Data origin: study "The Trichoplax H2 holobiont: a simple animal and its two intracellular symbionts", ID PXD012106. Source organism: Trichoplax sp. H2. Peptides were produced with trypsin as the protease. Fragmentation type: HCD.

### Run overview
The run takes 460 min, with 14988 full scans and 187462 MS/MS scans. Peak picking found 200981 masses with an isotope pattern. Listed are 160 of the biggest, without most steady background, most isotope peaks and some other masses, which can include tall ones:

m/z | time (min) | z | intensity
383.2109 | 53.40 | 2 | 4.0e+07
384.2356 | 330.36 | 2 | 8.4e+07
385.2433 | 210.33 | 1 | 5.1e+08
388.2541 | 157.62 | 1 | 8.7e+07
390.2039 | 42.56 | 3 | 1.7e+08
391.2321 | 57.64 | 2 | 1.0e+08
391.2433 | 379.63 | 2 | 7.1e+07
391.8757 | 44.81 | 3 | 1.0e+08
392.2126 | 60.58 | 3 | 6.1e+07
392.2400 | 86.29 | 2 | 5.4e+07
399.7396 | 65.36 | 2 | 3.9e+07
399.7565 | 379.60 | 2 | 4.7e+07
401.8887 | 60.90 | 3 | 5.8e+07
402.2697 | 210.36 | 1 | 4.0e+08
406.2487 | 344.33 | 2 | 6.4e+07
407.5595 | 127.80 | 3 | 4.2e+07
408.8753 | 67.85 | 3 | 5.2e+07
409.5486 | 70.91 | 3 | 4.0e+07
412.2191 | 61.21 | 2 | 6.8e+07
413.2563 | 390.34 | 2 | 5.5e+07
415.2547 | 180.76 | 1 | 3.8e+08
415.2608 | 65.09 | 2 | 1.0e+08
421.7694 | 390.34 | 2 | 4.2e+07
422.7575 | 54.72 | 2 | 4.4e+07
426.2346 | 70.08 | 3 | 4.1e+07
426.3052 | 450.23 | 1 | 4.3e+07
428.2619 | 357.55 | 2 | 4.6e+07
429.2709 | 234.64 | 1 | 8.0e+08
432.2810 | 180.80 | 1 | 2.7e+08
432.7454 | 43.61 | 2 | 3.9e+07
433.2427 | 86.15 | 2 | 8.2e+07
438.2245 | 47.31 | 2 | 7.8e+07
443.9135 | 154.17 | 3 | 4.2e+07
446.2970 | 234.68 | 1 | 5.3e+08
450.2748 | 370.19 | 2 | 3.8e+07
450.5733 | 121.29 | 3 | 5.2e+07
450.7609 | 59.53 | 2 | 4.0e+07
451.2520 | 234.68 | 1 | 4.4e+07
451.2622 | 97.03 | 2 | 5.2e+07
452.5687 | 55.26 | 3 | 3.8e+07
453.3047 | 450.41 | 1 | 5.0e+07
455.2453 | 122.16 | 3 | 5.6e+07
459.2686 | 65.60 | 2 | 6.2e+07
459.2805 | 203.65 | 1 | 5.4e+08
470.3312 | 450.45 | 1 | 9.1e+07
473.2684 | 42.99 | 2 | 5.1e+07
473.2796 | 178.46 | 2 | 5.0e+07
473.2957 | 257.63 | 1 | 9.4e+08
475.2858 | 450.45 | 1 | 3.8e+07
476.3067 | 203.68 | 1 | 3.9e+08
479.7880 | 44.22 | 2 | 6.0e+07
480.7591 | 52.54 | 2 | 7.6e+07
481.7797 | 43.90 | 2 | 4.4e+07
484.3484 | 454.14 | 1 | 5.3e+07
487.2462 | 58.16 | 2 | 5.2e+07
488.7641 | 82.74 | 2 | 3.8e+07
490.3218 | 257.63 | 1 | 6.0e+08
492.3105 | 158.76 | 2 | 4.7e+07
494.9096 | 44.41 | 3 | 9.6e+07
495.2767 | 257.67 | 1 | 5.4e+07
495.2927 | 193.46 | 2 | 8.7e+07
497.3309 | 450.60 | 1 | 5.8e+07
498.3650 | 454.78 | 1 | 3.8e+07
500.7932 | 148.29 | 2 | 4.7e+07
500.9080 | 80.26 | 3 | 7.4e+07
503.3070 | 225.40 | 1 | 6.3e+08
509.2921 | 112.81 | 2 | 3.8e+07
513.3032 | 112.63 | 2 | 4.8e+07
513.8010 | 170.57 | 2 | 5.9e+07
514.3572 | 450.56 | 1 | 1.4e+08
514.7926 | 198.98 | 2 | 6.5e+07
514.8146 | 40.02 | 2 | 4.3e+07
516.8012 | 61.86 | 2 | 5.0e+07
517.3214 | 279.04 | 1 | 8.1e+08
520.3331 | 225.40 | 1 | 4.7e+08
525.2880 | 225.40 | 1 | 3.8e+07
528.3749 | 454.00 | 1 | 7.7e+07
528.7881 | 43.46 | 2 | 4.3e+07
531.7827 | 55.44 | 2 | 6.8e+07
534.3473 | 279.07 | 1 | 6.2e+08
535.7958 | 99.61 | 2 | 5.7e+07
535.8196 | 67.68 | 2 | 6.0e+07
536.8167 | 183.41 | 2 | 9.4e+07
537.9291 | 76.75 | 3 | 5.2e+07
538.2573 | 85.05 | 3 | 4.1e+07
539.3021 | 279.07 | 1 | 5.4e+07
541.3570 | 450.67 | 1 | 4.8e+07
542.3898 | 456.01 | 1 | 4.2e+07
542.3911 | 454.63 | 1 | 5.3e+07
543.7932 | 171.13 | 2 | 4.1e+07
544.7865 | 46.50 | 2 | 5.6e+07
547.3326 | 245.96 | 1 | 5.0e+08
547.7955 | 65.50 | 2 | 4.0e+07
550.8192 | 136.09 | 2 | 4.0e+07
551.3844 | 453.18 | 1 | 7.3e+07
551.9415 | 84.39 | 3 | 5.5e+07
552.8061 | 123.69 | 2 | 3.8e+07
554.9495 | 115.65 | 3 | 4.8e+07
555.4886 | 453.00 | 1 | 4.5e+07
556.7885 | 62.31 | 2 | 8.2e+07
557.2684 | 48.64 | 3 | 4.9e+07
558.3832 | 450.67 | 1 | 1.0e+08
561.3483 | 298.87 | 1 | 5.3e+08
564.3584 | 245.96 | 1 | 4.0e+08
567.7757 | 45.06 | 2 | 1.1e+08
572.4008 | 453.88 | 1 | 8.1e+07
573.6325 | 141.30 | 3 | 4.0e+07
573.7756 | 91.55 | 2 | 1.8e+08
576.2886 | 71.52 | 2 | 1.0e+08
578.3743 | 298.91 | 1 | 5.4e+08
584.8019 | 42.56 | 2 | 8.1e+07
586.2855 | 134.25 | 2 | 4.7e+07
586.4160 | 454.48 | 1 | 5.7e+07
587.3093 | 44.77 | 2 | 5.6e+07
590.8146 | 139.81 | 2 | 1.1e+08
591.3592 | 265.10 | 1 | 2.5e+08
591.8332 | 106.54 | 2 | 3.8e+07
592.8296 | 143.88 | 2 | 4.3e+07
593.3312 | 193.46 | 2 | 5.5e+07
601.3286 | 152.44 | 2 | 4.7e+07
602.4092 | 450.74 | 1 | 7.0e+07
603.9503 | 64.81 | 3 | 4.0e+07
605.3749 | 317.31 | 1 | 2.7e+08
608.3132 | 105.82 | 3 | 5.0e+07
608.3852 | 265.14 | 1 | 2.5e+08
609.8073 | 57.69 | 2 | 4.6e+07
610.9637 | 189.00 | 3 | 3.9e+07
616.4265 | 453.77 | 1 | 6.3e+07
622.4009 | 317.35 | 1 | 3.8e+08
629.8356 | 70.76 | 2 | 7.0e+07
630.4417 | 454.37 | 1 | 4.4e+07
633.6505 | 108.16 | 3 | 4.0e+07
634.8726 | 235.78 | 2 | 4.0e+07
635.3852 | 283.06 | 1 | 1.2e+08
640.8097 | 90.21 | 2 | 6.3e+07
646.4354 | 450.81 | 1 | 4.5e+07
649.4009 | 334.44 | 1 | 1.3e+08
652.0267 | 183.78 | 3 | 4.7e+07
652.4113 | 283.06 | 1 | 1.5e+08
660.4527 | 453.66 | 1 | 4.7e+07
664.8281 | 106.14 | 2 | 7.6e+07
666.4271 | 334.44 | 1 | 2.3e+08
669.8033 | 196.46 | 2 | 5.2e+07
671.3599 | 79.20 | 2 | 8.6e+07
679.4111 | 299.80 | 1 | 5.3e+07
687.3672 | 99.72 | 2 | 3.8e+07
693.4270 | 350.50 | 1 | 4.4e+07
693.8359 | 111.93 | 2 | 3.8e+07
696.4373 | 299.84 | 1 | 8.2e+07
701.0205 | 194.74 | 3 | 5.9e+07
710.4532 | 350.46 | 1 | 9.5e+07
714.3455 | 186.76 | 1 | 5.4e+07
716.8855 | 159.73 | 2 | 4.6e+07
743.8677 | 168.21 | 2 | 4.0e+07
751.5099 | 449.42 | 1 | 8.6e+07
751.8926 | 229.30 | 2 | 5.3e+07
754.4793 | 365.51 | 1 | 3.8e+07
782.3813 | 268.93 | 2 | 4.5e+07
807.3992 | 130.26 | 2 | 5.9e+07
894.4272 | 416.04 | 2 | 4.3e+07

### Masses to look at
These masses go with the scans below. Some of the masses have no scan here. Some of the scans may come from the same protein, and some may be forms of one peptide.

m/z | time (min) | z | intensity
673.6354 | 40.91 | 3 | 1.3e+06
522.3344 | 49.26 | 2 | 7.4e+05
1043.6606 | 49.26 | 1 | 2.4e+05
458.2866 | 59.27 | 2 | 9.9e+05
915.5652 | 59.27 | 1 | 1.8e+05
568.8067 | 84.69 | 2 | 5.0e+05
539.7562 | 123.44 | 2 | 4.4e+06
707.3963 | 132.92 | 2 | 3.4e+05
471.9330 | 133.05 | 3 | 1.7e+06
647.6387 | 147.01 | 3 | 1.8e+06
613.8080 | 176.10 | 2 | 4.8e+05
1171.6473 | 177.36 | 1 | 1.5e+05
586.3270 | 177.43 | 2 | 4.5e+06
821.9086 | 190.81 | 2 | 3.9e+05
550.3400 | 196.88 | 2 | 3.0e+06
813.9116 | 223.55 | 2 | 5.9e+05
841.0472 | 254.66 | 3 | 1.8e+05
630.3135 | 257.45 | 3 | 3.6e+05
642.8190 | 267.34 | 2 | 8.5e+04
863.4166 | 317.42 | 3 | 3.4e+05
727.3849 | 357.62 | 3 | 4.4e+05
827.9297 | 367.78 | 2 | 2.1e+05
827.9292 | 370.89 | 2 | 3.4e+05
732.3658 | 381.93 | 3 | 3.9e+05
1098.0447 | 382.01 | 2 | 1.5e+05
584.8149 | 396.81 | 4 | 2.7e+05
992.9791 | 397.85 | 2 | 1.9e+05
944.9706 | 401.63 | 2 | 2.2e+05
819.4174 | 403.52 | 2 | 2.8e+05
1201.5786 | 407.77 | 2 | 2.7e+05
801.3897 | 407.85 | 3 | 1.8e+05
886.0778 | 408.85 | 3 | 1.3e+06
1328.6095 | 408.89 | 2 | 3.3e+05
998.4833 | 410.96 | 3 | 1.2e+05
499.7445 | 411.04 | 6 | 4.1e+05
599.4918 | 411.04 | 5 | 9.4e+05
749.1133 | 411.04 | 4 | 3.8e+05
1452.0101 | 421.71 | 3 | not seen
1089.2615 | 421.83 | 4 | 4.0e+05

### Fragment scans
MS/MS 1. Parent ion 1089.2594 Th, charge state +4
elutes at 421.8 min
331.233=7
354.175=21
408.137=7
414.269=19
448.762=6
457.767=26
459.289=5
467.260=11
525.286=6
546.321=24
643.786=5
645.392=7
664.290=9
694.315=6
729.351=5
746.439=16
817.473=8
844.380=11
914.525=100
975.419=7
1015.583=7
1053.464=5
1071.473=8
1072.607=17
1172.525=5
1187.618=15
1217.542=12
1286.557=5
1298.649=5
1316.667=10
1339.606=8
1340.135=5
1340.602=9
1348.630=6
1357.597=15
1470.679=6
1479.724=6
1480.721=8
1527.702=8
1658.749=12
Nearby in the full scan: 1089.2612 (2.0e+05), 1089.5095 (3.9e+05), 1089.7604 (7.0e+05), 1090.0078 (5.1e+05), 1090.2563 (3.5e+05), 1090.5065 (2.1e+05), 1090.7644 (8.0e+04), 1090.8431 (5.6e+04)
Peptide matches:
  EGLSYNPYFTGGAIGMPQQLFDDMLEYEDGTPATVSQLAK | firm
Annotated peaks:
331.233  y3
354.175  PQQ internal
408.137  YED internal
448.762  y9-H2O^2+
457.767  y9^2+
459.289  y4
467.260  PQQL internal
546.321  y5
645.392  y6
664.290  b6
729.351  PQQLFD internal
746.439  y7
817.473  y8
914.525  y9
1015.583  y10
1053.464  b9-H2O
1071.473  b9
1172.525  b10
1187.618  y12
1286.557  b12
1298.649  y13-H2O
1316.667  y13
1340.135  y24-NH3^2+
1348.630  y24^2+
1357.597  b13
1470.679  b14
1479.724  y14
1480.721  y14 iso1
1527.702  b15
1658.749  b16

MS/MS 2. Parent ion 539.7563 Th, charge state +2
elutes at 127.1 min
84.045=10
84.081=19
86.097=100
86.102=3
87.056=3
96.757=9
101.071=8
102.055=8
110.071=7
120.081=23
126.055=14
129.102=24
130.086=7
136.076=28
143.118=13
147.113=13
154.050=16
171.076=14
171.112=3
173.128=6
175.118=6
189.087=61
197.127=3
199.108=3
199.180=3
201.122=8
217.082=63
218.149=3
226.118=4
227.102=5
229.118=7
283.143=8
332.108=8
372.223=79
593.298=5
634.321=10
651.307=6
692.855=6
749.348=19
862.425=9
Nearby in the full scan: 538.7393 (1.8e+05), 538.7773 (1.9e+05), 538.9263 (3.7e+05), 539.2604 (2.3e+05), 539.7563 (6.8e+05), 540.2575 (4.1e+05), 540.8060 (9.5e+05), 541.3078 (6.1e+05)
Peptide matches:
  SEIDFDPGAK | firm
Annotated peaks:
84.045  Imm-E-H2O
84.081  Imm-K-NH3
86.097  Imm-L/I
102.055  Imm-E
120.081  Imm-F
129.102  y1-H2O
130.086  y1-NH3
147.113  y1
189.087  a2
201.122  y2-NH3
217.082  b2
218.149  y2
226.118  PGA internal
229.118  ID internal
372.223  y4
634.321  y6
749.348  y7
862.425  y8

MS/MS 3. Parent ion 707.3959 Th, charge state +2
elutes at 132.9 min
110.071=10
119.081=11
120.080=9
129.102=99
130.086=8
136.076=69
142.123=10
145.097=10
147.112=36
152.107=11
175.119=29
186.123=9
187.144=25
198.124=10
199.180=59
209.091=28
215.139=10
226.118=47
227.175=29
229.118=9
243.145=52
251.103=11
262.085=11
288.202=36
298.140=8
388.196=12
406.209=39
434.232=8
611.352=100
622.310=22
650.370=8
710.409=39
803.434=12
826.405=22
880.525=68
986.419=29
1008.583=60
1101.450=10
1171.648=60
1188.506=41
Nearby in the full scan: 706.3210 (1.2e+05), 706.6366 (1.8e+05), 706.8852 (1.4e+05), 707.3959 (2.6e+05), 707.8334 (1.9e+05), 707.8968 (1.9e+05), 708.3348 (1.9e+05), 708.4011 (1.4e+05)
Peptide matches:
  NKYQGIVPPELR | firm
Annotated peaks:
136.076  Imm-Y
175.119  y1
226.118  b2-NH3
243.145  b2
288.202  y2
388.196  b3-H2O
406.209  b3
611.352  y5
650.370  y11^2+
710.409  y6
803.434  b7
880.525  y8
1008.583  y9
1171.648  y10

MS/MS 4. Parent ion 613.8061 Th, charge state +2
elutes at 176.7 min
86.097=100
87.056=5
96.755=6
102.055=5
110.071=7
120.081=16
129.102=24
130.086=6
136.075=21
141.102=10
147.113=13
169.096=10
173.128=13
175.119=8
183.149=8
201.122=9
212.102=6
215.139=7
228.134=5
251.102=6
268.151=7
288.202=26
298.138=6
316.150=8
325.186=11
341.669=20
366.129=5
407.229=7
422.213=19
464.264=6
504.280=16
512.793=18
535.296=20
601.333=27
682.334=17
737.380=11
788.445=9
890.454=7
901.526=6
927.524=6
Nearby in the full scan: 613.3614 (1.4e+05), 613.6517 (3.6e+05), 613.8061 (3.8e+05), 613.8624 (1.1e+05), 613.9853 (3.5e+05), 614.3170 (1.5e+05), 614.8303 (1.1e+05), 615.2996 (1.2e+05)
Peptide matches:
  LSDYFPPPYK | firm
Annotated peaks:
86.097  Imm-L/I
120.081  Imm-F
129.102  y1-H2O
130.086  y1-NH3
136.075  Imm-Y
147.113  y1
173.128  a2
201.122  b2
298.138  b3-H2O
316.150  b3
366.129  SDY internal
407.229  y3
504.280  y4
601.333  y5

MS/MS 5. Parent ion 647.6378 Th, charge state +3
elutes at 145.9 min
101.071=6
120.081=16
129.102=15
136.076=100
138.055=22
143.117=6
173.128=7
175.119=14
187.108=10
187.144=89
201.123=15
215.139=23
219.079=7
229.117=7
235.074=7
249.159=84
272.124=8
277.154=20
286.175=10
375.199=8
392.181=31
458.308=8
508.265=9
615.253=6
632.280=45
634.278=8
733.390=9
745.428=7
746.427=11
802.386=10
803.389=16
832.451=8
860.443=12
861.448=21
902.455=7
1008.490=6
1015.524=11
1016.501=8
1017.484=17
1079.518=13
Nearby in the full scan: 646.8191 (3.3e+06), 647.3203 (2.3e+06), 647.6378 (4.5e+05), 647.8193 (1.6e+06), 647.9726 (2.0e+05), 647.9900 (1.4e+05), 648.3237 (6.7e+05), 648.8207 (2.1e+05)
Peptide matches:
  LSDYFPPPYKNDEEAR | tentative
Annotated peaks:
120.081  Imm-F
136.076  Imm-Y
173.128  a2
175.119  y1
201.123  b2
375.199  y3
802.386  b7-H2O

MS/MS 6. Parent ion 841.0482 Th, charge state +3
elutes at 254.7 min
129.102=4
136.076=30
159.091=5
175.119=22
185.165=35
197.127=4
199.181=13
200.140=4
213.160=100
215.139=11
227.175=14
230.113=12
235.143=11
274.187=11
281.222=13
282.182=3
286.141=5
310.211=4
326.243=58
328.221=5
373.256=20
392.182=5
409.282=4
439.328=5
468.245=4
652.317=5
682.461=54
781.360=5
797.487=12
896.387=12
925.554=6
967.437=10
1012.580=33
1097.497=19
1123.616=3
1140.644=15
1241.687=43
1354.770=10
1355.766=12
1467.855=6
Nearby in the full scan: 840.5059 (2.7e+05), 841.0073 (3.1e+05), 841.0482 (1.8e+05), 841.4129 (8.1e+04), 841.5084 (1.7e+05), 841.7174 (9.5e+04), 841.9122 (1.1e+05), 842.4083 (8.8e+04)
Peptide matches:
  YVEISNIGATDNNYADEGAYWR | good
Annotated peaks:
136.076  Imm-Y
159.091  Imm-W
175.119  y1
235.143  a2
392.182  b3
652.317  y5
781.360  y6
896.387  y7
Looks chimeric with: IVIITQSQDPVIVVR/2 at m/z 840.51, with b2 213.160, y2 274.187, b3 326.243, y3 373.256, b4 439.328, y6 682.461, y7 797.487, y9 1012.580, y11 1241.687, y12 1354.770, y13 1467.855

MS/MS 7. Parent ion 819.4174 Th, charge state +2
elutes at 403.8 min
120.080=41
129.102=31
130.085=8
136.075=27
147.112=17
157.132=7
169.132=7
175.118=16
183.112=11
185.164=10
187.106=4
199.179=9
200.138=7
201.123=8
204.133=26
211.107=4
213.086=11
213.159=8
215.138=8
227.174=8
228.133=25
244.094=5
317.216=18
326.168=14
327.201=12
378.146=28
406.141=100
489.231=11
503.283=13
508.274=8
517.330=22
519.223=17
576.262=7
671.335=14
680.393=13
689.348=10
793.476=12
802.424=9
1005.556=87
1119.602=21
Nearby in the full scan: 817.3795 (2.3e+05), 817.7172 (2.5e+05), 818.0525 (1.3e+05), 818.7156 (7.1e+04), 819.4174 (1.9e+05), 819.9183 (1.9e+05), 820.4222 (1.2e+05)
Peptide matches:
  C[+39.9949]YVLNPDLYSIIGK | fair
Annotated peaks:
129.102  y1-H2O
130.085  y1-NH3
136.075  Imm-Y
147.112  y1
183.112  SI-H2O internal
185.164  VL-CO internal
187.106  y2-NH3
199.179  II-CO internal
200.138  LN-CO internal
201.123  SI internal
204.133  y2
213.086  PD internal
213.159  VL internal
227.174  II internal
228.133  LN internal
317.216  y3
326.168  PDL internal
327.201  VLN internal
378.146  a3
406.141  b3
489.231  PDLY internal
503.283  y9^2+
517.330  y5
519.223  b4
576.262  PDLYS internal
680.393  y6
689.348  PDLYSI internal
793.476  y7
1005.556  y9
1119.602  y10

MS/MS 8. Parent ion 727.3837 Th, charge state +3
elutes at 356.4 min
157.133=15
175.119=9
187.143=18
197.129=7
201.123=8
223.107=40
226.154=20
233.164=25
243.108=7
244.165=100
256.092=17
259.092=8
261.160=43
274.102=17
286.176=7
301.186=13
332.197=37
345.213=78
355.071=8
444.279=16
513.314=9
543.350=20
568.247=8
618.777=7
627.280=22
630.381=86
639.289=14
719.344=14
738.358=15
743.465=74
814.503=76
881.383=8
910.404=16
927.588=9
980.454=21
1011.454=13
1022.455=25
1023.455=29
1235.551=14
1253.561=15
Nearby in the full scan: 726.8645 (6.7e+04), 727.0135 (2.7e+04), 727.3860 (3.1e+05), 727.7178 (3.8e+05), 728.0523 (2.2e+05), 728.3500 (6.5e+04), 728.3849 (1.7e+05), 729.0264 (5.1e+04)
Peptide matches:
  GANPGFHEAVGDTLALSVVTPK | firm
Annotated peaks:
201.123  LS internal
226.154  y2-H2O
243.108  b3
244.165  y2
256.092  GDT-H2O internal
274.102  GDT internal
286.176  TLA internal
345.213  y3
444.279  y4
543.350  y5
568.247  b12-NH3^2+
627.280  b13^2+
630.381  y6
639.289  PGFHEA internal
719.344  b15^2+
743.465  y7
814.503  y8
881.383  b9
927.588  y9
980.454  b10
1235.551  b13-H2O
1253.561  b13

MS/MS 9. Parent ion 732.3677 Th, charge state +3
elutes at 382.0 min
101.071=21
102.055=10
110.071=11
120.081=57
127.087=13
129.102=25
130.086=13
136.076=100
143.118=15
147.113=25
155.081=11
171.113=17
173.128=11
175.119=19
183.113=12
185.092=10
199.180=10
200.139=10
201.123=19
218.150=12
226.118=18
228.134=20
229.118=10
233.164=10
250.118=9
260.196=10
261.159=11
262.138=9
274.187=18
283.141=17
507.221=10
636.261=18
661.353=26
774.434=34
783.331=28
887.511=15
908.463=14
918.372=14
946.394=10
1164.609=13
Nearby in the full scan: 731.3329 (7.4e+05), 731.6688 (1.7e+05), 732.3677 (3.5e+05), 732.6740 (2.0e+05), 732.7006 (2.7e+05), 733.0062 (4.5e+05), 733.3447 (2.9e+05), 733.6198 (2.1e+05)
Peptide matches:
  QVSSSNEADINYLLSQALDK | good
Annotated peaks:
101.071  a1
102.055  Imm-E
129.102  y1-H2O
130.086  y1-NH3
136.076  Imm-Y
147.113  y1
173.128  LS-CO internal
183.113  LS-H2O internal
200.139  a2
201.123  LS internal
228.134  b2
229.118  DI internal
262.138  y2
661.353  y6
774.434  y7
887.511  y8
918.372  b9
1164.609  y10
Looks chimeric with: GPQLFHLDPSGTYFEC[+57.0215]EAK/3 at m/z 732.67, with b2 155.081, y2 218.150, b3 283.141, y4 507.221, y5 636.261, y6 783.331, b8 908.463, y7 946.394

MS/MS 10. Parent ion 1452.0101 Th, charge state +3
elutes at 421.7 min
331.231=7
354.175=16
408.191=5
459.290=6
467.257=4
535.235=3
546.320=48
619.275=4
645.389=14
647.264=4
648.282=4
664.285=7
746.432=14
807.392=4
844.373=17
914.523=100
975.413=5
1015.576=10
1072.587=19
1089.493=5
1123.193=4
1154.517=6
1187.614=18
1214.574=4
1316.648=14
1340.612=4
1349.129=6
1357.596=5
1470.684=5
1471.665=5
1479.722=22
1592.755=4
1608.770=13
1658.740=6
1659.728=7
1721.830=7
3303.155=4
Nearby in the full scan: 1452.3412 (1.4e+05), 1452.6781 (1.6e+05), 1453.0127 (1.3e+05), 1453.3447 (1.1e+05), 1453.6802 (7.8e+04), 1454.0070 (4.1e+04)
The same neutral mass as scan 1, in a different charge state and at about the same time. The peaks in common include that scan's y5, y6, y7, y9, y10, y12, y13 and y14.
Peptide matches:
  EGLSYNPYFTGGAIGMPQQLFDDMLEYEDGTPATVSQLAK | good
Annotated peaks:
331.231  y3
354.175  PQQ internal
408.191  PYF internal
459.290  y4
467.257  PQQL internal
535.235  LEYE internal
546.320  y5
645.389  y6
647.264  b6-NH3
664.285  b6
746.432  y7
914.523  y9
1015.576  y10
1072.587  y11
1154.517  b10-H2O
1187.614  y12
1316.648  y13
1357.596  b13
1470.684  b14
1479.722  y14
1608.770  y15
1658.740  b16
1721.830  y16

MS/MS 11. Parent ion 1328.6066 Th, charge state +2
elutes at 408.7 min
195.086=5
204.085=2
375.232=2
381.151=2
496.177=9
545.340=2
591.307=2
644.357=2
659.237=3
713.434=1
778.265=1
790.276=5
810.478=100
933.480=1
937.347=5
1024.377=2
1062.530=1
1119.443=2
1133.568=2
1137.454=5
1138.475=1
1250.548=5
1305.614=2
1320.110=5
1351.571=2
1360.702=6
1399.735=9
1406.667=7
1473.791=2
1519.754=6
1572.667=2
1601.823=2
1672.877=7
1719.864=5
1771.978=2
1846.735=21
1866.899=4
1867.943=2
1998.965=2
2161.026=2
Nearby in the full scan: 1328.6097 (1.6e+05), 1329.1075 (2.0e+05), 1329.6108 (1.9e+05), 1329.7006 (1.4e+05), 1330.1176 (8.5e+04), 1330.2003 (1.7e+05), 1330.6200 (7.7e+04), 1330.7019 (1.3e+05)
Peptide matches:
  HGGEDYMFSLLTGYC[+57.0215]DPPAGITVR | firm
Annotated peaks:
195.086  b2
375.232  y3
381.151  b4
496.177  b5
545.340  y5
659.237  b6
713.434  y7
790.276  b7
810.478  y8
937.347  b8
1024.377  b9
1119.443  b10-H2O
1137.454  b10
1250.548  b11
1305.614  y12
1320.110  p-NH3^2+
1351.571  b12
1406.667  y13
1519.754  y14
1719.864  y16
1846.735  b16
2161.026  y19

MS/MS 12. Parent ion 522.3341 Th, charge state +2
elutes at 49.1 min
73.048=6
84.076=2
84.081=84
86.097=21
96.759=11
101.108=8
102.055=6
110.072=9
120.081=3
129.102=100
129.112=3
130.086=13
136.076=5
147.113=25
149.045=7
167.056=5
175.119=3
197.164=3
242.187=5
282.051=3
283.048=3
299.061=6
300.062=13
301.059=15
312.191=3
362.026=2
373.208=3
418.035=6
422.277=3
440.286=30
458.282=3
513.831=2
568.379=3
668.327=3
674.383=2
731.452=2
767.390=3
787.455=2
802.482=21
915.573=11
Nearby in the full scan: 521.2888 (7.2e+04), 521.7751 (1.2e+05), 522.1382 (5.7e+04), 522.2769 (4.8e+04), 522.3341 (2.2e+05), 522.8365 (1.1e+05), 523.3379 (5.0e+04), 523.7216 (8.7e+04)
Peptide matches:
  KLAYKPPVK | firm
Annotated peaks:
84.081  Imm-K-NH3
86.097  Imm-L/I
101.108  a1
129.102  y1-H2O
130.086  y1-NH3
136.076  Imm-Y
147.113  y1
242.187  b2
422.277  y4-H2O
440.286  y4
458.282  y8^2+
568.379  y5
731.452  y6
802.482  y7
915.573  y8

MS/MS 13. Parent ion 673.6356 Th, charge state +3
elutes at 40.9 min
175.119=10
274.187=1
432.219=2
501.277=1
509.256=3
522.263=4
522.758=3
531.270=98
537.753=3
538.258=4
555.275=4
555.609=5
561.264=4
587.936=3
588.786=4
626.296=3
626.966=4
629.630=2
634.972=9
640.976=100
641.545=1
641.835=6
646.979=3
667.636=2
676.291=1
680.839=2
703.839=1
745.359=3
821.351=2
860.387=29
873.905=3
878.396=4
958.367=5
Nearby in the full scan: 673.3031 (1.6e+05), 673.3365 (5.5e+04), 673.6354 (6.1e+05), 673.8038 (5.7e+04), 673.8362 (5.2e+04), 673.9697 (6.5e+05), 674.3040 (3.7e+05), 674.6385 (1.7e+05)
Peptide matches: unidentified

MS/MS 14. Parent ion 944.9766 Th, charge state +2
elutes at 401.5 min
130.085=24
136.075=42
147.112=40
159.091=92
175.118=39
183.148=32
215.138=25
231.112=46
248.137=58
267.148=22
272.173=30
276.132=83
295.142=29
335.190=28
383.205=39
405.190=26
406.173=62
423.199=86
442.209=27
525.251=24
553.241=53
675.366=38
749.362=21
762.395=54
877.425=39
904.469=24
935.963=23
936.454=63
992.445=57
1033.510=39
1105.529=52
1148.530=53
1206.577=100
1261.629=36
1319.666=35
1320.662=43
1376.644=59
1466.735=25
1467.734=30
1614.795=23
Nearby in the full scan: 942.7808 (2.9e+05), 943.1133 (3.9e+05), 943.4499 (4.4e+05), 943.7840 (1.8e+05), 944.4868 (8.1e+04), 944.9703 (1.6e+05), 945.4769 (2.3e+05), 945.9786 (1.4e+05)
Peptide matches:
  QFFFLTLDDSPKDSTK | good
Annotated peaks:
130.085  y1-NH3
147.112  y1
215.138  LT internal
248.137  a2
267.148  FF-CO internal
276.132  b2
295.142  FF internal
335.190  y3
405.190  b3-H2O
406.173  b3-NH3
423.199  b3
442.209  FFF internal
553.241  b4-NH3
675.366  y6
762.395  y7
877.425  y8
935.963  p-H2O^2+
936.454  p-NH3^2+
992.445  y9
1105.529  y10
1206.577  y11
1319.666  y12
1320.662  y12 iso1
1466.735  y13
1467.734  y13 iso1

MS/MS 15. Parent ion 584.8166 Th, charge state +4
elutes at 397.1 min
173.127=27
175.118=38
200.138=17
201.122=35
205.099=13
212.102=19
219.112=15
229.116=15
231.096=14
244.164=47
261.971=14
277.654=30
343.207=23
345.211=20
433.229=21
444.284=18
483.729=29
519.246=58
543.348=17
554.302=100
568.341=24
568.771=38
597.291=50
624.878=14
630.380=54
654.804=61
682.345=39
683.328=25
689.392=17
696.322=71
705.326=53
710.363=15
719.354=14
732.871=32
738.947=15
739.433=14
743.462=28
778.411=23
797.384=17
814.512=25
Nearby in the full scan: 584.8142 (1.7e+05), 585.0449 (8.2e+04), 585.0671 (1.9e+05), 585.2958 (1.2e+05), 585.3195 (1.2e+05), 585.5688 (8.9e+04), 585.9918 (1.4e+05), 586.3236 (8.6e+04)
Against scan 8, this peptide measures about 156.11 Da heavier. The peaks in common include that scan's y2, y3, y4, y5, y6 and y7. Shifted by that mass, divided by the ion's charge: scan 8's b13^2+ to 705.326 (b14^2+ here), b15^2+ to 797.384 (b16^2+ here).
Peptide matches:
  RGANPGFHEAVGDTLALSVVTPK | firm
Annotated peaks:
173.127  LS-CO internal
201.122  LS internal
212.102  NP internal
244.164  y2
345.211  y3
444.284  y4
483.729  b9^2+
519.246  b10^2+
543.348  y5
597.291  b12^2+
630.380  y6
654.804  b13^2+
683.328  b7-NH3
696.322  b14-H2O^2+
705.326  b14^2+
743.462  y7
797.384  b16^2+

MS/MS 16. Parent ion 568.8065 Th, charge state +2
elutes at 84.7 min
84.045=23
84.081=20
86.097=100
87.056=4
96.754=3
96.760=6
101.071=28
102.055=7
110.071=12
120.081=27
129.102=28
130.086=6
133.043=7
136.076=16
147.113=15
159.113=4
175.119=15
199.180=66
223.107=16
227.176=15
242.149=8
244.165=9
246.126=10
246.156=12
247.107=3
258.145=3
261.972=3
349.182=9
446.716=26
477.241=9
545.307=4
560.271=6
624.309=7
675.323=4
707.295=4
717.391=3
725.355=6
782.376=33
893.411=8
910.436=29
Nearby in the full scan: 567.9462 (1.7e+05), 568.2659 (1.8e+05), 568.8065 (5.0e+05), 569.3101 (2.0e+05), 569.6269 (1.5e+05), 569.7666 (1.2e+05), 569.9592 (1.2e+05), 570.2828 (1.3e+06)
Peptide matches:
  LIQGTFQSSR | firm
Annotated peaks:
84.045  Imm-Q-NH3
86.097  Imm-L/I
101.071  Imm-Q
120.081  Imm-F
175.119  y1
199.180  a2
227.176  b2
242.149  IQ internal
349.182  y3
446.716  y8-H2O^2+
477.241  y4
624.309  y5
725.355  y6
782.376  y7
893.411  y8-NH3
910.436  y8

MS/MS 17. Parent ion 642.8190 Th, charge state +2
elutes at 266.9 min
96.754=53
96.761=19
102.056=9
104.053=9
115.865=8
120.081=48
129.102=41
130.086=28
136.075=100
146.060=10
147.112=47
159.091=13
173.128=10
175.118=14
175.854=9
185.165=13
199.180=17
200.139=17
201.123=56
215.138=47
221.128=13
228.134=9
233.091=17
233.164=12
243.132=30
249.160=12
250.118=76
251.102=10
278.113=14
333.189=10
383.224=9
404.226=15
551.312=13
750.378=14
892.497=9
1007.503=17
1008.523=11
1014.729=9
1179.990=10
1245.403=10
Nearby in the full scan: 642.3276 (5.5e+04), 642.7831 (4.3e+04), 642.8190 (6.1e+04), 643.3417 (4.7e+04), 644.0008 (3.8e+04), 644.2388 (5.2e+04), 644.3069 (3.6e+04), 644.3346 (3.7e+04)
Peptide matches:
  NYDELVFAWK | firm
Annotated peaks:
102.056  Imm-E
120.081  Imm-F
129.102  y1-H2O
130.086  y1-NH3
136.075  Imm-Y
147.112  y1
159.091  Imm-W
215.138  EL-CO internal
243.132  EL internal
250.118  a2
278.113  b2
333.189  y2
404.226  y3
892.497  y7
1007.503  y8

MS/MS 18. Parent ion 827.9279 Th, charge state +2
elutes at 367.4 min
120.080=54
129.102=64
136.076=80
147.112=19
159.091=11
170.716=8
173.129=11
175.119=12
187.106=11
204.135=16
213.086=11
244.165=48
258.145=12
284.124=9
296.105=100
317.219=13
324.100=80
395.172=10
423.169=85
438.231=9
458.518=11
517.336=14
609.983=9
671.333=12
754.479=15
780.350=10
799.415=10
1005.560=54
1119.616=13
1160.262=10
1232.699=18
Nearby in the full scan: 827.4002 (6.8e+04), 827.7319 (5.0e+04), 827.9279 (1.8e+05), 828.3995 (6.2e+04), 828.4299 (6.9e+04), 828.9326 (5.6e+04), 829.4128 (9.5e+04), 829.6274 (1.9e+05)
Peptide matches:
  C[+57.0215]YVLNPDLYSIIGK | firm
Annotated peaks:
129.102  y1-H2O
136.076  Imm-Y
147.112  y1
187.106  y2-NH3
204.135  y2
213.086  PD internal
296.105  a2
317.219  y3
324.100  b2
395.172  a3
423.169  b3
517.336  y5
1005.560  y9
1119.616  y10
1232.699  y11

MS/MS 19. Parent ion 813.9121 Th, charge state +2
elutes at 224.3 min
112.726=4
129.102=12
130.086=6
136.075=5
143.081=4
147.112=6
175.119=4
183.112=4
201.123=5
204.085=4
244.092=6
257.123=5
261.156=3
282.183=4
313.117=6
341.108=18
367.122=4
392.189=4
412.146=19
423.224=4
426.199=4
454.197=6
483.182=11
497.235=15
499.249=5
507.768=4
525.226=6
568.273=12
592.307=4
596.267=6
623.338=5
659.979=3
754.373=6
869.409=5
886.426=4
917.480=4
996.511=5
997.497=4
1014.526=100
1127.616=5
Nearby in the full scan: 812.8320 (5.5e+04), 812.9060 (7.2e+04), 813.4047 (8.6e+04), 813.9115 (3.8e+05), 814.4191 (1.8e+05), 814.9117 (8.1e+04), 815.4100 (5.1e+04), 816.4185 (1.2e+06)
Peptide matches:
  AANN[+0.9840]GALPPDLSLMNK | good
Annotated peaks:
129.102  y1-H2O
130.086  y1-NH3
143.081  b2
147.112  y1
183.112  LS-H2O internal
201.123  LS internal
244.092  N[+0.9840]GA internal
257.123  b3
261.156  y2
282.183  ALP internal
392.189  y3
412.146  b5-NH3
423.224  LPPD internal
483.182  b6-NH3
499.249  y9-NH3^2+
507.768  y9^2+
592.307  y5
596.267  b7-NH3
623.338  PPDLSL internal
917.480  y8
996.511  y9-H2O
997.497  y9-NH3
1014.526  y9
1127.616  y10

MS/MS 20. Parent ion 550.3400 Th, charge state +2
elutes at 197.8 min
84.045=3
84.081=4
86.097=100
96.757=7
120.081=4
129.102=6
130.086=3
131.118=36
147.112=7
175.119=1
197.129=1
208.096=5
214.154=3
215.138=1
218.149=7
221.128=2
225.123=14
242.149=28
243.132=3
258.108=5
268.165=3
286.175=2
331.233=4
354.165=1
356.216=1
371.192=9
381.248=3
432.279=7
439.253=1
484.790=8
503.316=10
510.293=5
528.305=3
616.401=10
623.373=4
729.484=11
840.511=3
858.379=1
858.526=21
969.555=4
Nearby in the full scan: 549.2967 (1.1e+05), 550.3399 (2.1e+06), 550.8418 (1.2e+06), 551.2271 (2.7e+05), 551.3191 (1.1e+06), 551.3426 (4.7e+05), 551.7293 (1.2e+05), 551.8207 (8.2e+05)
Peptide matches:
  LQELLATIAK | firm
Annotated peaks:
84.045  Imm-E-H2O
84.081  Imm-K-NH3
86.097  Imm-L/I
129.102  y1-H2O
130.086  y1-NH3
147.112  y1
197.129  TI-H2O internal
214.154  a2
215.138  TI internal
218.149  y2
225.123  b2-NH3
242.149  b2
243.132  EL internal
258.108  QE internal
268.165  LAT-H2O internal
286.175  LAT internal
331.233  y3
354.165  b3-NH3
356.216  ELL internal
371.192  b3
432.279  y4
484.790  y9-H2O^2+
503.316  y5
616.401  y6
729.484  y7
840.511  y8-H2O
858.526  y8
969.555  y9-NH3

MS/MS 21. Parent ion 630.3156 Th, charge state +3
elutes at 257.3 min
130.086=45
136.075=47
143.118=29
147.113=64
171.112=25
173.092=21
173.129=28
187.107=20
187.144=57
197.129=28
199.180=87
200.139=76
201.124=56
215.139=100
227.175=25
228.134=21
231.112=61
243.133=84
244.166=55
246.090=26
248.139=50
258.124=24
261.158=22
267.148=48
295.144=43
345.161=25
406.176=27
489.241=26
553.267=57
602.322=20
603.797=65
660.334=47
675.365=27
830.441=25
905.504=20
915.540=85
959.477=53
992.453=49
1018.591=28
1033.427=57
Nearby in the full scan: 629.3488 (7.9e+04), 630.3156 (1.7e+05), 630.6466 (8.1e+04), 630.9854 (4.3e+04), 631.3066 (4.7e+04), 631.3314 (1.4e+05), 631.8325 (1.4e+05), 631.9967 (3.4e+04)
Same neutral mass as scan 14, in a different charge state, but 144 min earlier. Shared peaks include scan 14's y1, y6 and y9.
Peptide matches:
  QFFFLTLDDSPKDSTK | good
Annotated peaks:
130.086  y1-NH3
147.113  y1
248.139  a2
258.124  b2-H2O
406.176  b3-NH3
553.267  y10^2+
603.797  y11^2+
660.334  y12^2+
675.365  y6
992.453  y9

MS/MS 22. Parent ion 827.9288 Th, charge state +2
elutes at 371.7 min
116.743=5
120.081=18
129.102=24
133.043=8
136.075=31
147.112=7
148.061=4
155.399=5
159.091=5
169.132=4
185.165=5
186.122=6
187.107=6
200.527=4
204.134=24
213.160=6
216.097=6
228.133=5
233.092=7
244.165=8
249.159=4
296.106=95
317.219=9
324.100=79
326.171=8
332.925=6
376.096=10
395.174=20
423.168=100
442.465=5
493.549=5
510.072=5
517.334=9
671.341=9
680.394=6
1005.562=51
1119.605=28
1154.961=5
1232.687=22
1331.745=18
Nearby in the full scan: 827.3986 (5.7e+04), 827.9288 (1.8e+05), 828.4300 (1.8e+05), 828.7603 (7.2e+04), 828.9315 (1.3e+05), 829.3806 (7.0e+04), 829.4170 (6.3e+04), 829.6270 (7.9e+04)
Same precursor as scan 18, but 4 min later. Shared peaks include that scan's b3, y1, y2, y3, y5, y9, y10 and y11.
Peptide matches:
  C[+57.0215]YVLNPDLYSIIGK | firm
Annotated peaks:
129.102  y1-H2O
133.043  a1
136.075  Imm-Y
147.112  y1
185.165  VL-CO internal
186.122  y2-H2O
187.107  y2-NH3
204.134  y2
213.160  VL internal
228.133  LN internal
296.106  a2
317.219  y3
324.100  b2
326.171  PDL internal
395.174  a3
423.168  b3
517.334  y5
680.394  y6
1005.562  y9
1119.605  y10
1232.687  y11
1331.745  y12

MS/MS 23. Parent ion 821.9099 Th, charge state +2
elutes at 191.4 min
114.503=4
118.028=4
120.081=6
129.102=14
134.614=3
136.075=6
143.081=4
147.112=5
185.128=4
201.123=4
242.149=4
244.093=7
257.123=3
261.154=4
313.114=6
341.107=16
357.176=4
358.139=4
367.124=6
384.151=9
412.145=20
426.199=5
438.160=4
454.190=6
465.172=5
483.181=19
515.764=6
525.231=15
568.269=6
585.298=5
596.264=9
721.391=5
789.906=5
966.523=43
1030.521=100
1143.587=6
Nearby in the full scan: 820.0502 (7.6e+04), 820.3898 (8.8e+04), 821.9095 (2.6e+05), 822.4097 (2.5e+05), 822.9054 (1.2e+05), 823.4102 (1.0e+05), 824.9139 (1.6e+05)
Against scan 19, this peptide measures about 16.00 Da heavier. Recurring here: scan 19's b2, b3, y1 and y2. Moved by the same mass, divided by the ion's charge: scan 19's y9 to 1030.521, y9^2+ to 515.764.
Peptide matches:
  AANN[+0.9840]GALPPDLSLM[+15.9949]NK | fair
Annotated peaks:
129.102  y1-H2O
143.081  b2
147.112  y1
185.128  AL internal
201.123  LS internal
242.149  GAL internal
244.093  N[+0.9840]GA internal
257.123  b3
261.154  y2
357.176  N[+0.9840]GAL internal
412.145  b5-NH3
483.181  b6-NH3
515.764  y9^2+
596.264  b7-NH3
721.391  y6
789.906  p-CH4SO^2+
966.523  y9-CH4SO
1030.521  y9

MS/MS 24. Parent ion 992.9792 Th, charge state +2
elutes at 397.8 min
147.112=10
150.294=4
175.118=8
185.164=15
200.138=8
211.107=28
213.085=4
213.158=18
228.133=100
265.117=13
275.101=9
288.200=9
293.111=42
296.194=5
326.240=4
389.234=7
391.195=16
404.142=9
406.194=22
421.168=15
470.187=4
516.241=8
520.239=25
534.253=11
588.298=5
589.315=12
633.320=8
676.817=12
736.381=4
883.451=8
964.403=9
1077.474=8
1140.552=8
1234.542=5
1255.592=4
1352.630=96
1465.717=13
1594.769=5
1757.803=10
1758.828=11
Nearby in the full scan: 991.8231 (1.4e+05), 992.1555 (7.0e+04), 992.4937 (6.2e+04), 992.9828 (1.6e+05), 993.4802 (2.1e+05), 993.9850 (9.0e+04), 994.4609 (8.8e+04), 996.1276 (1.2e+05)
Peptide matches:
  VQYELPDEQFFAELEK | firm
Annotated peaks:
147.112  y1
200.138  a2
211.107  b2-NH3
213.085  PD internal
228.133  b2
265.117  YE-CO internal
275.101  YE-H2O internal
293.111  YE internal
389.234  y3
391.195  b3
406.194  YEL internal
421.168  QYE internal
470.187  PDEQ internal
520.239  b4
534.253  QYEL internal
589.315  y5
633.320  b5
676.817  y11^2+
736.381  y6
883.451  y7
1140.552  y9
1352.630  y11
1465.717  y12
1594.769  y13
1757.803  y14

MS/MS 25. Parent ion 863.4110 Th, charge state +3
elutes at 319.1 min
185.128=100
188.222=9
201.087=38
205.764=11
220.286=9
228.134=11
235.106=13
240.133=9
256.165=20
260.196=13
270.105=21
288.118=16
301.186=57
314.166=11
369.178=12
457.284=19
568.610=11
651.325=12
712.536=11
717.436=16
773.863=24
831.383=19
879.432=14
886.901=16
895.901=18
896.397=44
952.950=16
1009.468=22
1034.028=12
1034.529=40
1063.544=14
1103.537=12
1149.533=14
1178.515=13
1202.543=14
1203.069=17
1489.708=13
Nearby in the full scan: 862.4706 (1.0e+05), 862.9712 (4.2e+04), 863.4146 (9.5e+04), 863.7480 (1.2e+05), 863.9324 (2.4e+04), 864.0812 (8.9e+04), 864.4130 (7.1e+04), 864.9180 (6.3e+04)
Peptide matches:
  ALAESVNIEDGPNEDGEMFLRPGK | good
Annotated peaks:
185.128  b2
201.087  AE internal
228.134  NI internal
256.165  b3
270.105  DGP internal
288.118  AES internal
301.186  y3
457.284  y4
717.436  y6
773.863  y14^2+
831.383  y15^2+
886.901  y16-H2O^2+
895.901  y16^2+
1009.468  y18^2+
1034.529  y9
1202.543  y22^2+
1489.708  y13

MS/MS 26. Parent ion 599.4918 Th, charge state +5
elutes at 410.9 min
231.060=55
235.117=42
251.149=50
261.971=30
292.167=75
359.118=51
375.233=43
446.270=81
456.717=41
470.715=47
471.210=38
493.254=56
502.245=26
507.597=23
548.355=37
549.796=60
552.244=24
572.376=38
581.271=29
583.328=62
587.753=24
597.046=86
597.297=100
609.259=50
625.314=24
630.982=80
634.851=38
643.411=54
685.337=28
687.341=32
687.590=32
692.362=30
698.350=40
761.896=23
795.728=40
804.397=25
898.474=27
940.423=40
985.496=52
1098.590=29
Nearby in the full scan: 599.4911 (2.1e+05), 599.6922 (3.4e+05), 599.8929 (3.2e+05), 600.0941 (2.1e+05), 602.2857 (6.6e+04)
Peptide matches:
  DDQLHPPHYPWSHDGILSSLDHASIR | firm
Annotated peaks:
231.060  b2
235.117  HP internal
251.149  LH internal
292.167  y5^2+
359.118  b3
375.233  y3
446.270  y4
470.715  b8^2+
493.254  y9^2+
507.597  y14^3+
549.796  y10^2+
552.244  b9^2+
583.328  y5
609.259  b5
630.982  y17^3+
634.851  y12^2+
685.337  y18^3+
692.362  y13^2+
698.350  y6
795.728  y21^3+
804.397  y15^2+
898.474  y8
940.423  b8
985.496  y9
1098.590  y10

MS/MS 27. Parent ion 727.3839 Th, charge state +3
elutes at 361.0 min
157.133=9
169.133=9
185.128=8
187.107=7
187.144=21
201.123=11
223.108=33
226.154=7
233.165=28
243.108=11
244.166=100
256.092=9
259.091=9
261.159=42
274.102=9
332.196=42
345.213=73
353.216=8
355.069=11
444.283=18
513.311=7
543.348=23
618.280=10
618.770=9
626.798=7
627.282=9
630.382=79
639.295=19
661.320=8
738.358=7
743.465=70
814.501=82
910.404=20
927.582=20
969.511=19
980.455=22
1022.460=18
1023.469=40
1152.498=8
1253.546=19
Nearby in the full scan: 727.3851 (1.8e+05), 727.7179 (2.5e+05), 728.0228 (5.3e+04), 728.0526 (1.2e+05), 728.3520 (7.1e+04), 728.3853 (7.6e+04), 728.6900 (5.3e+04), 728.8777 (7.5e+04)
The same precursor as scan 8, but 5 min later. The peaks in common include that scan's y2, y3, y4, y5, y6, y7, y8 and y9.
Peptide matches:
  GANPGFHEAVGDTLALSVVTPK | firm
Annotated peaks:
157.133  LA-CO internal
185.128  LA internal
187.107  SV internal
201.123  LS internal
226.154  y2-H2O
243.108  b3
244.166  y2
256.092  GDT-H2O internal
274.102  GDT internal
345.213  y3
444.283  y4
543.348  y5
618.280  b13-H2O^2+
618.770  b13-NH3^2+
627.282  b13^2+
630.382  y6
743.465  y7
814.501  y8
927.582  y9
969.511  y19^2+
980.455  b10
1152.498  b12
1253.546  b13

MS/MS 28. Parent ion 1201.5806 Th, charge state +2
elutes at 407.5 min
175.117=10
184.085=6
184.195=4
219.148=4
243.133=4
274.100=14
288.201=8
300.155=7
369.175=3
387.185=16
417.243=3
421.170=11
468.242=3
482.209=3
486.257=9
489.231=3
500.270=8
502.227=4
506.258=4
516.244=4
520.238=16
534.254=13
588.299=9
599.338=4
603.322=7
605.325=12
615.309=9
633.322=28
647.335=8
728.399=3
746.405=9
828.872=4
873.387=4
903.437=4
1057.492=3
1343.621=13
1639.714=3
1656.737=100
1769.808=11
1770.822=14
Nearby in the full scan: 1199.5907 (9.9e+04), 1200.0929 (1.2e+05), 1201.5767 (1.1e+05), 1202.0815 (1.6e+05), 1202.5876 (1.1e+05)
Peptide matches:
  VFSGEIIPTDYNYNWWELR | firm
Annotated peaks:
175.117  y1
219.148  a2
243.133  EI internal
274.100  SGE internal
288.201  y2
300.155  GEI internal
387.185  SGEI internal
417.243  y3
421.170  FSGE internal
502.227  b5-H2O
520.238  b5
603.322  y4
605.325  a6
615.309  b6-H2O
633.322  b6
728.399  b7-H2O
746.405  b7
828.872  y12^2+
903.437  y6
1343.621  y9
1639.714  y12-NH3
1656.737  y12
1769.808  y13
1770.822  y13 iso1

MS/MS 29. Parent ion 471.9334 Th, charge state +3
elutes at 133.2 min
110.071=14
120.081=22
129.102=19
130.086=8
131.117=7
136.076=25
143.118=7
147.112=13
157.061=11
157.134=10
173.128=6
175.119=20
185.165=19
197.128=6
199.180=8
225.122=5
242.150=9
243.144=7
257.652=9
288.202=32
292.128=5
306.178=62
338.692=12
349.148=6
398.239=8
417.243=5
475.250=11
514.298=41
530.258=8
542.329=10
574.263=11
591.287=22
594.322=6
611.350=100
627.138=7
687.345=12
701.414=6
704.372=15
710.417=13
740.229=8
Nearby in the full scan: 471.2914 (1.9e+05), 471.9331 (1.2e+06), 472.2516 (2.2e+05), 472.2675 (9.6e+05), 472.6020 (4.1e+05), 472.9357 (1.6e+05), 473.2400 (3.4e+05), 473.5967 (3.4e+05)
Same neutral mass as scan 3, at another charge and at about the same time. The peaks in common include scan 3's b2, y1, y2, y5 and y6.
Peptide matches:
  NKYQGIVPPELR | firm
Annotated peaks:
136.076  Imm-Y
175.119  y1
197.128  VP internal
243.144  b2
257.652  y4^2+
288.202  y2
292.128  YQ internal
306.178  y5^2+
349.148  YQG internal
398.239  QGIV internal
417.243  y3
514.298  y4
574.263  b5-NH3
591.287  b5
594.322  y5-NH3
611.350  y5
687.345  b6-NH3
704.372  b6
710.417  y6

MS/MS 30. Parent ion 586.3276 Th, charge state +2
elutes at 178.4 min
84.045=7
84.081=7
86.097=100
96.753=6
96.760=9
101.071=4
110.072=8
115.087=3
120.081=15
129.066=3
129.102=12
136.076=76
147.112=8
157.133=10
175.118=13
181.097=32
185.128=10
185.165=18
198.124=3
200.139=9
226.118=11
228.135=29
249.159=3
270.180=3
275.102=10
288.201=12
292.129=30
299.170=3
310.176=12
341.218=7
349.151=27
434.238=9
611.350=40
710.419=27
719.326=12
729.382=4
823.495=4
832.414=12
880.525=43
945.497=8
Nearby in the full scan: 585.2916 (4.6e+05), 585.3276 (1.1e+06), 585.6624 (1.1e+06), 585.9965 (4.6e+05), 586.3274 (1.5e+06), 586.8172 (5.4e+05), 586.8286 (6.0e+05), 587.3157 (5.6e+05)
Relative to scan 3, the neutral mass is about 242.14 Da lighter. The peaks in common include that scan's y1, y2, y5, y6 and y8.
Peptide matches:
  YQGIVPPELR | firm
Annotated peaks:
84.045  Imm-E-H2O
86.097  Imm-L/I
101.071  Imm-Q
136.076  Imm-Y
175.118  y1
270.180  GIV internal
275.102  b2-NH3
288.201  y2
292.129  b2
299.170  QGI internal
349.151  b3
611.350  y5
710.419  y6
823.495  y7
880.525  y8
Looks chimeric with: INILDDNLSR/2 at m/z 586.82, with b2 228.135, b3 341.218, y6 719.326, y7 832.414, y8 945.497

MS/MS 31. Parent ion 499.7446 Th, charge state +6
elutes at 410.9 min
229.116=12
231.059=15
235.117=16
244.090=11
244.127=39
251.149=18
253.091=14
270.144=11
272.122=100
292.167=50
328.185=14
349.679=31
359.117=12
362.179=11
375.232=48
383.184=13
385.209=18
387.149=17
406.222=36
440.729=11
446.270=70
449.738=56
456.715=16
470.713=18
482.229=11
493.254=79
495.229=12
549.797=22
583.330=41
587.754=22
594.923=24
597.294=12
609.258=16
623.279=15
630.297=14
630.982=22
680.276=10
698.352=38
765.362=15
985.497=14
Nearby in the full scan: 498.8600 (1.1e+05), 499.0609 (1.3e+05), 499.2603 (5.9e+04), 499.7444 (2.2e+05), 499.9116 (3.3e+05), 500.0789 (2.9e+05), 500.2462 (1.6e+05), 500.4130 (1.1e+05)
The same neutral mass as scan 26, at another charge and at about the same time. The peaks in common include that scan's y4, y5, y5^2+, y6, y9, y9^2+, y10^2+ and y17^3+.
Peptide matches:
  DDQLHPPHYPWSHDGILSSLDHASIR | firm
Annotated peaks:
229.116  LD internal
231.059  b2
235.117  HP internal
244.090  DQ internal
251.149  LH internal
253.091  HD internal
292.167  y5^2+
349.679  y6^2+
359.117  b3
375.232  y3
406.222  y7^2+
440.729  y8-H2O^2+
446.270  y4
449.738  y8^2+
470.713  b8^2+
493.254  y9^2+
495.229  PPHY internal
549.797  y10^2+
583.330  y5
594.923  b15^3+
609.258  b5
630.982  y17^3+
680.276  PWSHDG internal
698.352  y6
985.497  y9

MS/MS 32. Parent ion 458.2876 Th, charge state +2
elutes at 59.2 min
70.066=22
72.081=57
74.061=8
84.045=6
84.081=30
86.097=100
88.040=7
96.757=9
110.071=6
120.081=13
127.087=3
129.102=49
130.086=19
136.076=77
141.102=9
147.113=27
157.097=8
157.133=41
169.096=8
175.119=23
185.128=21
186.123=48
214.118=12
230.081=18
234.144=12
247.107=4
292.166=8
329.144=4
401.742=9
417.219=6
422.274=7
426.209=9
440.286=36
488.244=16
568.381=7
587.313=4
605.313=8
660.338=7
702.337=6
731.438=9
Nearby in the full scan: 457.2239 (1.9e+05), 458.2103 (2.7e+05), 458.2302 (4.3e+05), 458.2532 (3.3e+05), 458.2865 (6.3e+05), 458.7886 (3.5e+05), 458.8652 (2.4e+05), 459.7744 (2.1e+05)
Relative to scan 12, the neutral mass is about 128.09 Da lighter. The peaks in common include scan 12's y1, y4, y5 and y6.
Peptide matches:
  LAYKPPVK | good
Annotated peaks:
70.066  Imm-P
72.081  Imm-V
84.081  Imm-K-NH3
86.097  Imm-L/I
129.102  y1-H2O
130.086  y1-NH3
136.076  Imm-Y
147.113  y1
157.133  a2
185.128  b2
292.166  YK internal
401.742  y7^2+
422.274  y4-H2O
440.286  y4
568.381  y5
731.438  y6

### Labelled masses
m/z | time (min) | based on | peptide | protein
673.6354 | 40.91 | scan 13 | unlabelled | -
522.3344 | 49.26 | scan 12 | KLAYKPPVK | Cytochrome c1, heme protein, mitochondrial (B3RJF4)
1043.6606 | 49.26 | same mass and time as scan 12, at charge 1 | KLAYKPPVK | Cytochrome c1, heme protein, mitochondrial (B3RJF4)
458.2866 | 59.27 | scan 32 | LAYKPPVK | Cytochrome c1, heme protein, mitochondrial (B3RJF4)
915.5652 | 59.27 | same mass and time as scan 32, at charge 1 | LAYKPPVK | Cytochrome c1, heme protein, mitochondrial (B3RJF4)
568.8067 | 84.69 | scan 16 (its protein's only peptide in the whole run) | LIQGTFQSSR | Protein DIS3 homolog (B3RYS6) (rests on one peptide)
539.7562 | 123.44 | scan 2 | SEIDFDPGAK | Angiotensin-converting enzyme (B3RUA8)
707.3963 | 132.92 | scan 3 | NKYQGIVPPELR | Angiotensin-converting enzyme (B3RUA8)
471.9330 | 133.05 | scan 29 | NKYQGIVPPELR | Angiotensin-converting enzyme (B3RUA8)
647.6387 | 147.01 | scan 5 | LSDYFPPPYKNDEEAR (uncertain) | Cytochrome c1, heme protein, mitochondrial (B3RJF4), if the peptide is right
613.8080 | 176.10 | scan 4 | LSDYFPPPYK | Cytochrome c1, heme protein, mitochondrial (B3RJF4)
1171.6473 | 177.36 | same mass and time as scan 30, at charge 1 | YQGIVPPELR | Angiotensin-converting enzyme (B3RUA8)
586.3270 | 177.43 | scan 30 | YQGIVPPELR | Angiotensin-converting enzyme (B3RUA8)
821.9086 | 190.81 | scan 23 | AANN[+0.9840]GALPPDLSLM[+15.9949]NK (uncertain) | Cytochrome c1, heme protein, mitochondrial (B3RJF4), if the peptide is right
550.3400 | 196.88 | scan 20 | LQELLATIAK | Angiotensin-converting enzyme (B3RUA8)
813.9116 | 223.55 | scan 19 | AANN[+0.9840]GALPPDLSLMNK | Cytochrome c1, heme protein, mitochondrial (B3RJF4)
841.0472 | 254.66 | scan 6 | YVEISNIGATDNNYADEGAYWR | Angiotensin-converting enzyme (B3RUA8)
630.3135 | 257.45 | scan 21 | QFFFLTLDDSPKDSTK | Angiotensin-converting enzyme (B3RUA8)
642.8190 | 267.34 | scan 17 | NYDELVFAWK | Angiotensin-converting enzyme (B3RUA8)
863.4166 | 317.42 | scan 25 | ALAESVNIEDGPNEDGEMFLRPGK | Cytochrome c1, heme protein, mitochondrial (B3RJF4)
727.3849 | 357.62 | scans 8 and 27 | GANPGFHEAVGDTLALSVVTPK | Angiotensin-converting enzyme (B3RUA8)
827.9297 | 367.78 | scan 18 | C[+57.0215]YVLNPDLYSIIGK | Angiotensin-converting enzyme (B3RUA8)
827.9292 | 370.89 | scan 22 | C[+57.0215]YVLNPDLYSIIGK | Angiotensin-converting enzyme (B3RUA8)
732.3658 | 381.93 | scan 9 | QVSSSNEADINYLLSQALDK | Angiotensin-converting enzyme (B3RUA8)
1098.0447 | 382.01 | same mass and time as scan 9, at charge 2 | QVSSSNEADINYLLSQALDK | Angiotensin-converting enzyme (B3RUA8)
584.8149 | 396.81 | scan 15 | RGANPGFHEAVGDTLALSVVTPK | Angiotensin-converting enzyme (B3RUA8)
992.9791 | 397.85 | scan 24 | VQYELPDEQFFAELEK | Angiotensin-converting enzyme (B3RUA8)
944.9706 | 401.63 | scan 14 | QFFFLTLDDSPKDSTK | Angiotensin-converting enzyme (B3RUA8)
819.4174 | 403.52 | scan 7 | C[+39.9949]YVLNPDLYSIIGK (uncertain) | Angiotensin-converting enzyme (B3RUA8), if the peptide is right
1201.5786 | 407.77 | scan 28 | VFSGEIIPTDYNYNWWELR | Angiotensin-converting enzyme (B3RUA8)
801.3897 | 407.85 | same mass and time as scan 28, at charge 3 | VFSGEIIPTDYNYNWWELR | Angiotensin-converting enzyme (B3RUA8)
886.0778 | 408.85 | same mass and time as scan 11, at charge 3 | HGGEDYMFSLLTGYC[+57.0215]DPPAGITVR | Cytochrome c1, heme protein, mitochondrial (B3RJF4)
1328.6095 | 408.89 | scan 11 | HGGEDYMFSLLTGYC[+57.0215]DPPAGITVR | Cytochrome c1, heme protein, mitochondrial (B3RJF4)
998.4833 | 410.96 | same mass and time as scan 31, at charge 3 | DDQLHPPHYPWSHDGILSSLDHASIR | Cytochrome c1, heme protein, mitochondrial (B3RJF4)
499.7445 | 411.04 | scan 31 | DDQLHPPHYPWSHDGILSSLDHASIR | Cytochrome c1, heme protein, mitochondrial (B3RJF4)
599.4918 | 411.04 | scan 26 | DDQLHPPHYPWSHDGILSSLDHASIR | Cytochrome c1, heme protein, mitochondrial (B3RJF4)
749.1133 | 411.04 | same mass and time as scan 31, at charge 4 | DDQLHPPHYPWSHDGILSSLDHASIR | Cytochrome c1, heme protein, mitochondrial (B3RJF4)
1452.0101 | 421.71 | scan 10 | EGLSYNPYFTGGAIGMPQQLFDDMLEYEDGTPATVSQLAK | Cytochrome c1, heme protein, mitochondrial (B3RJF4)
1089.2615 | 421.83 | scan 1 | EGLSYNPYFTGGAIGMPQQLFDDMLEYEDGTPATVSQLAK | Cytochrome c1, heme protein, mitochondrial (B3RJF4)

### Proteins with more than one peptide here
- Scans 1, 4, 10, 11, 12, 19, 25, 26, 31 and 32: 8 peptides of Cytochrome c1, heme protein, mitochondrial (TRIADDRAFT_37081, B3RJF4, Trichoplax adhaerens). These scans cover residues 7-32, 68-101, 108-123, 126-189 and 239-247 of its 247 residues. Scans 5 and 23 may belong here too.
- Scans 2, 3, 6, 8, 9, 14, 15, 17, 18, 20, 21, 22, 24, 27, 28, 29 and 30: 13 peptides of Angiotensin-converting enzyme (TRIADDRAFT_37492, B3RUA8, Trichoplax adhaerens). These scans cover residues 8-33, 49-62, 65-74, 91-128, 295-317, 327-346 and 363-403 of its 1127 residues. Scan 7 may belong here too.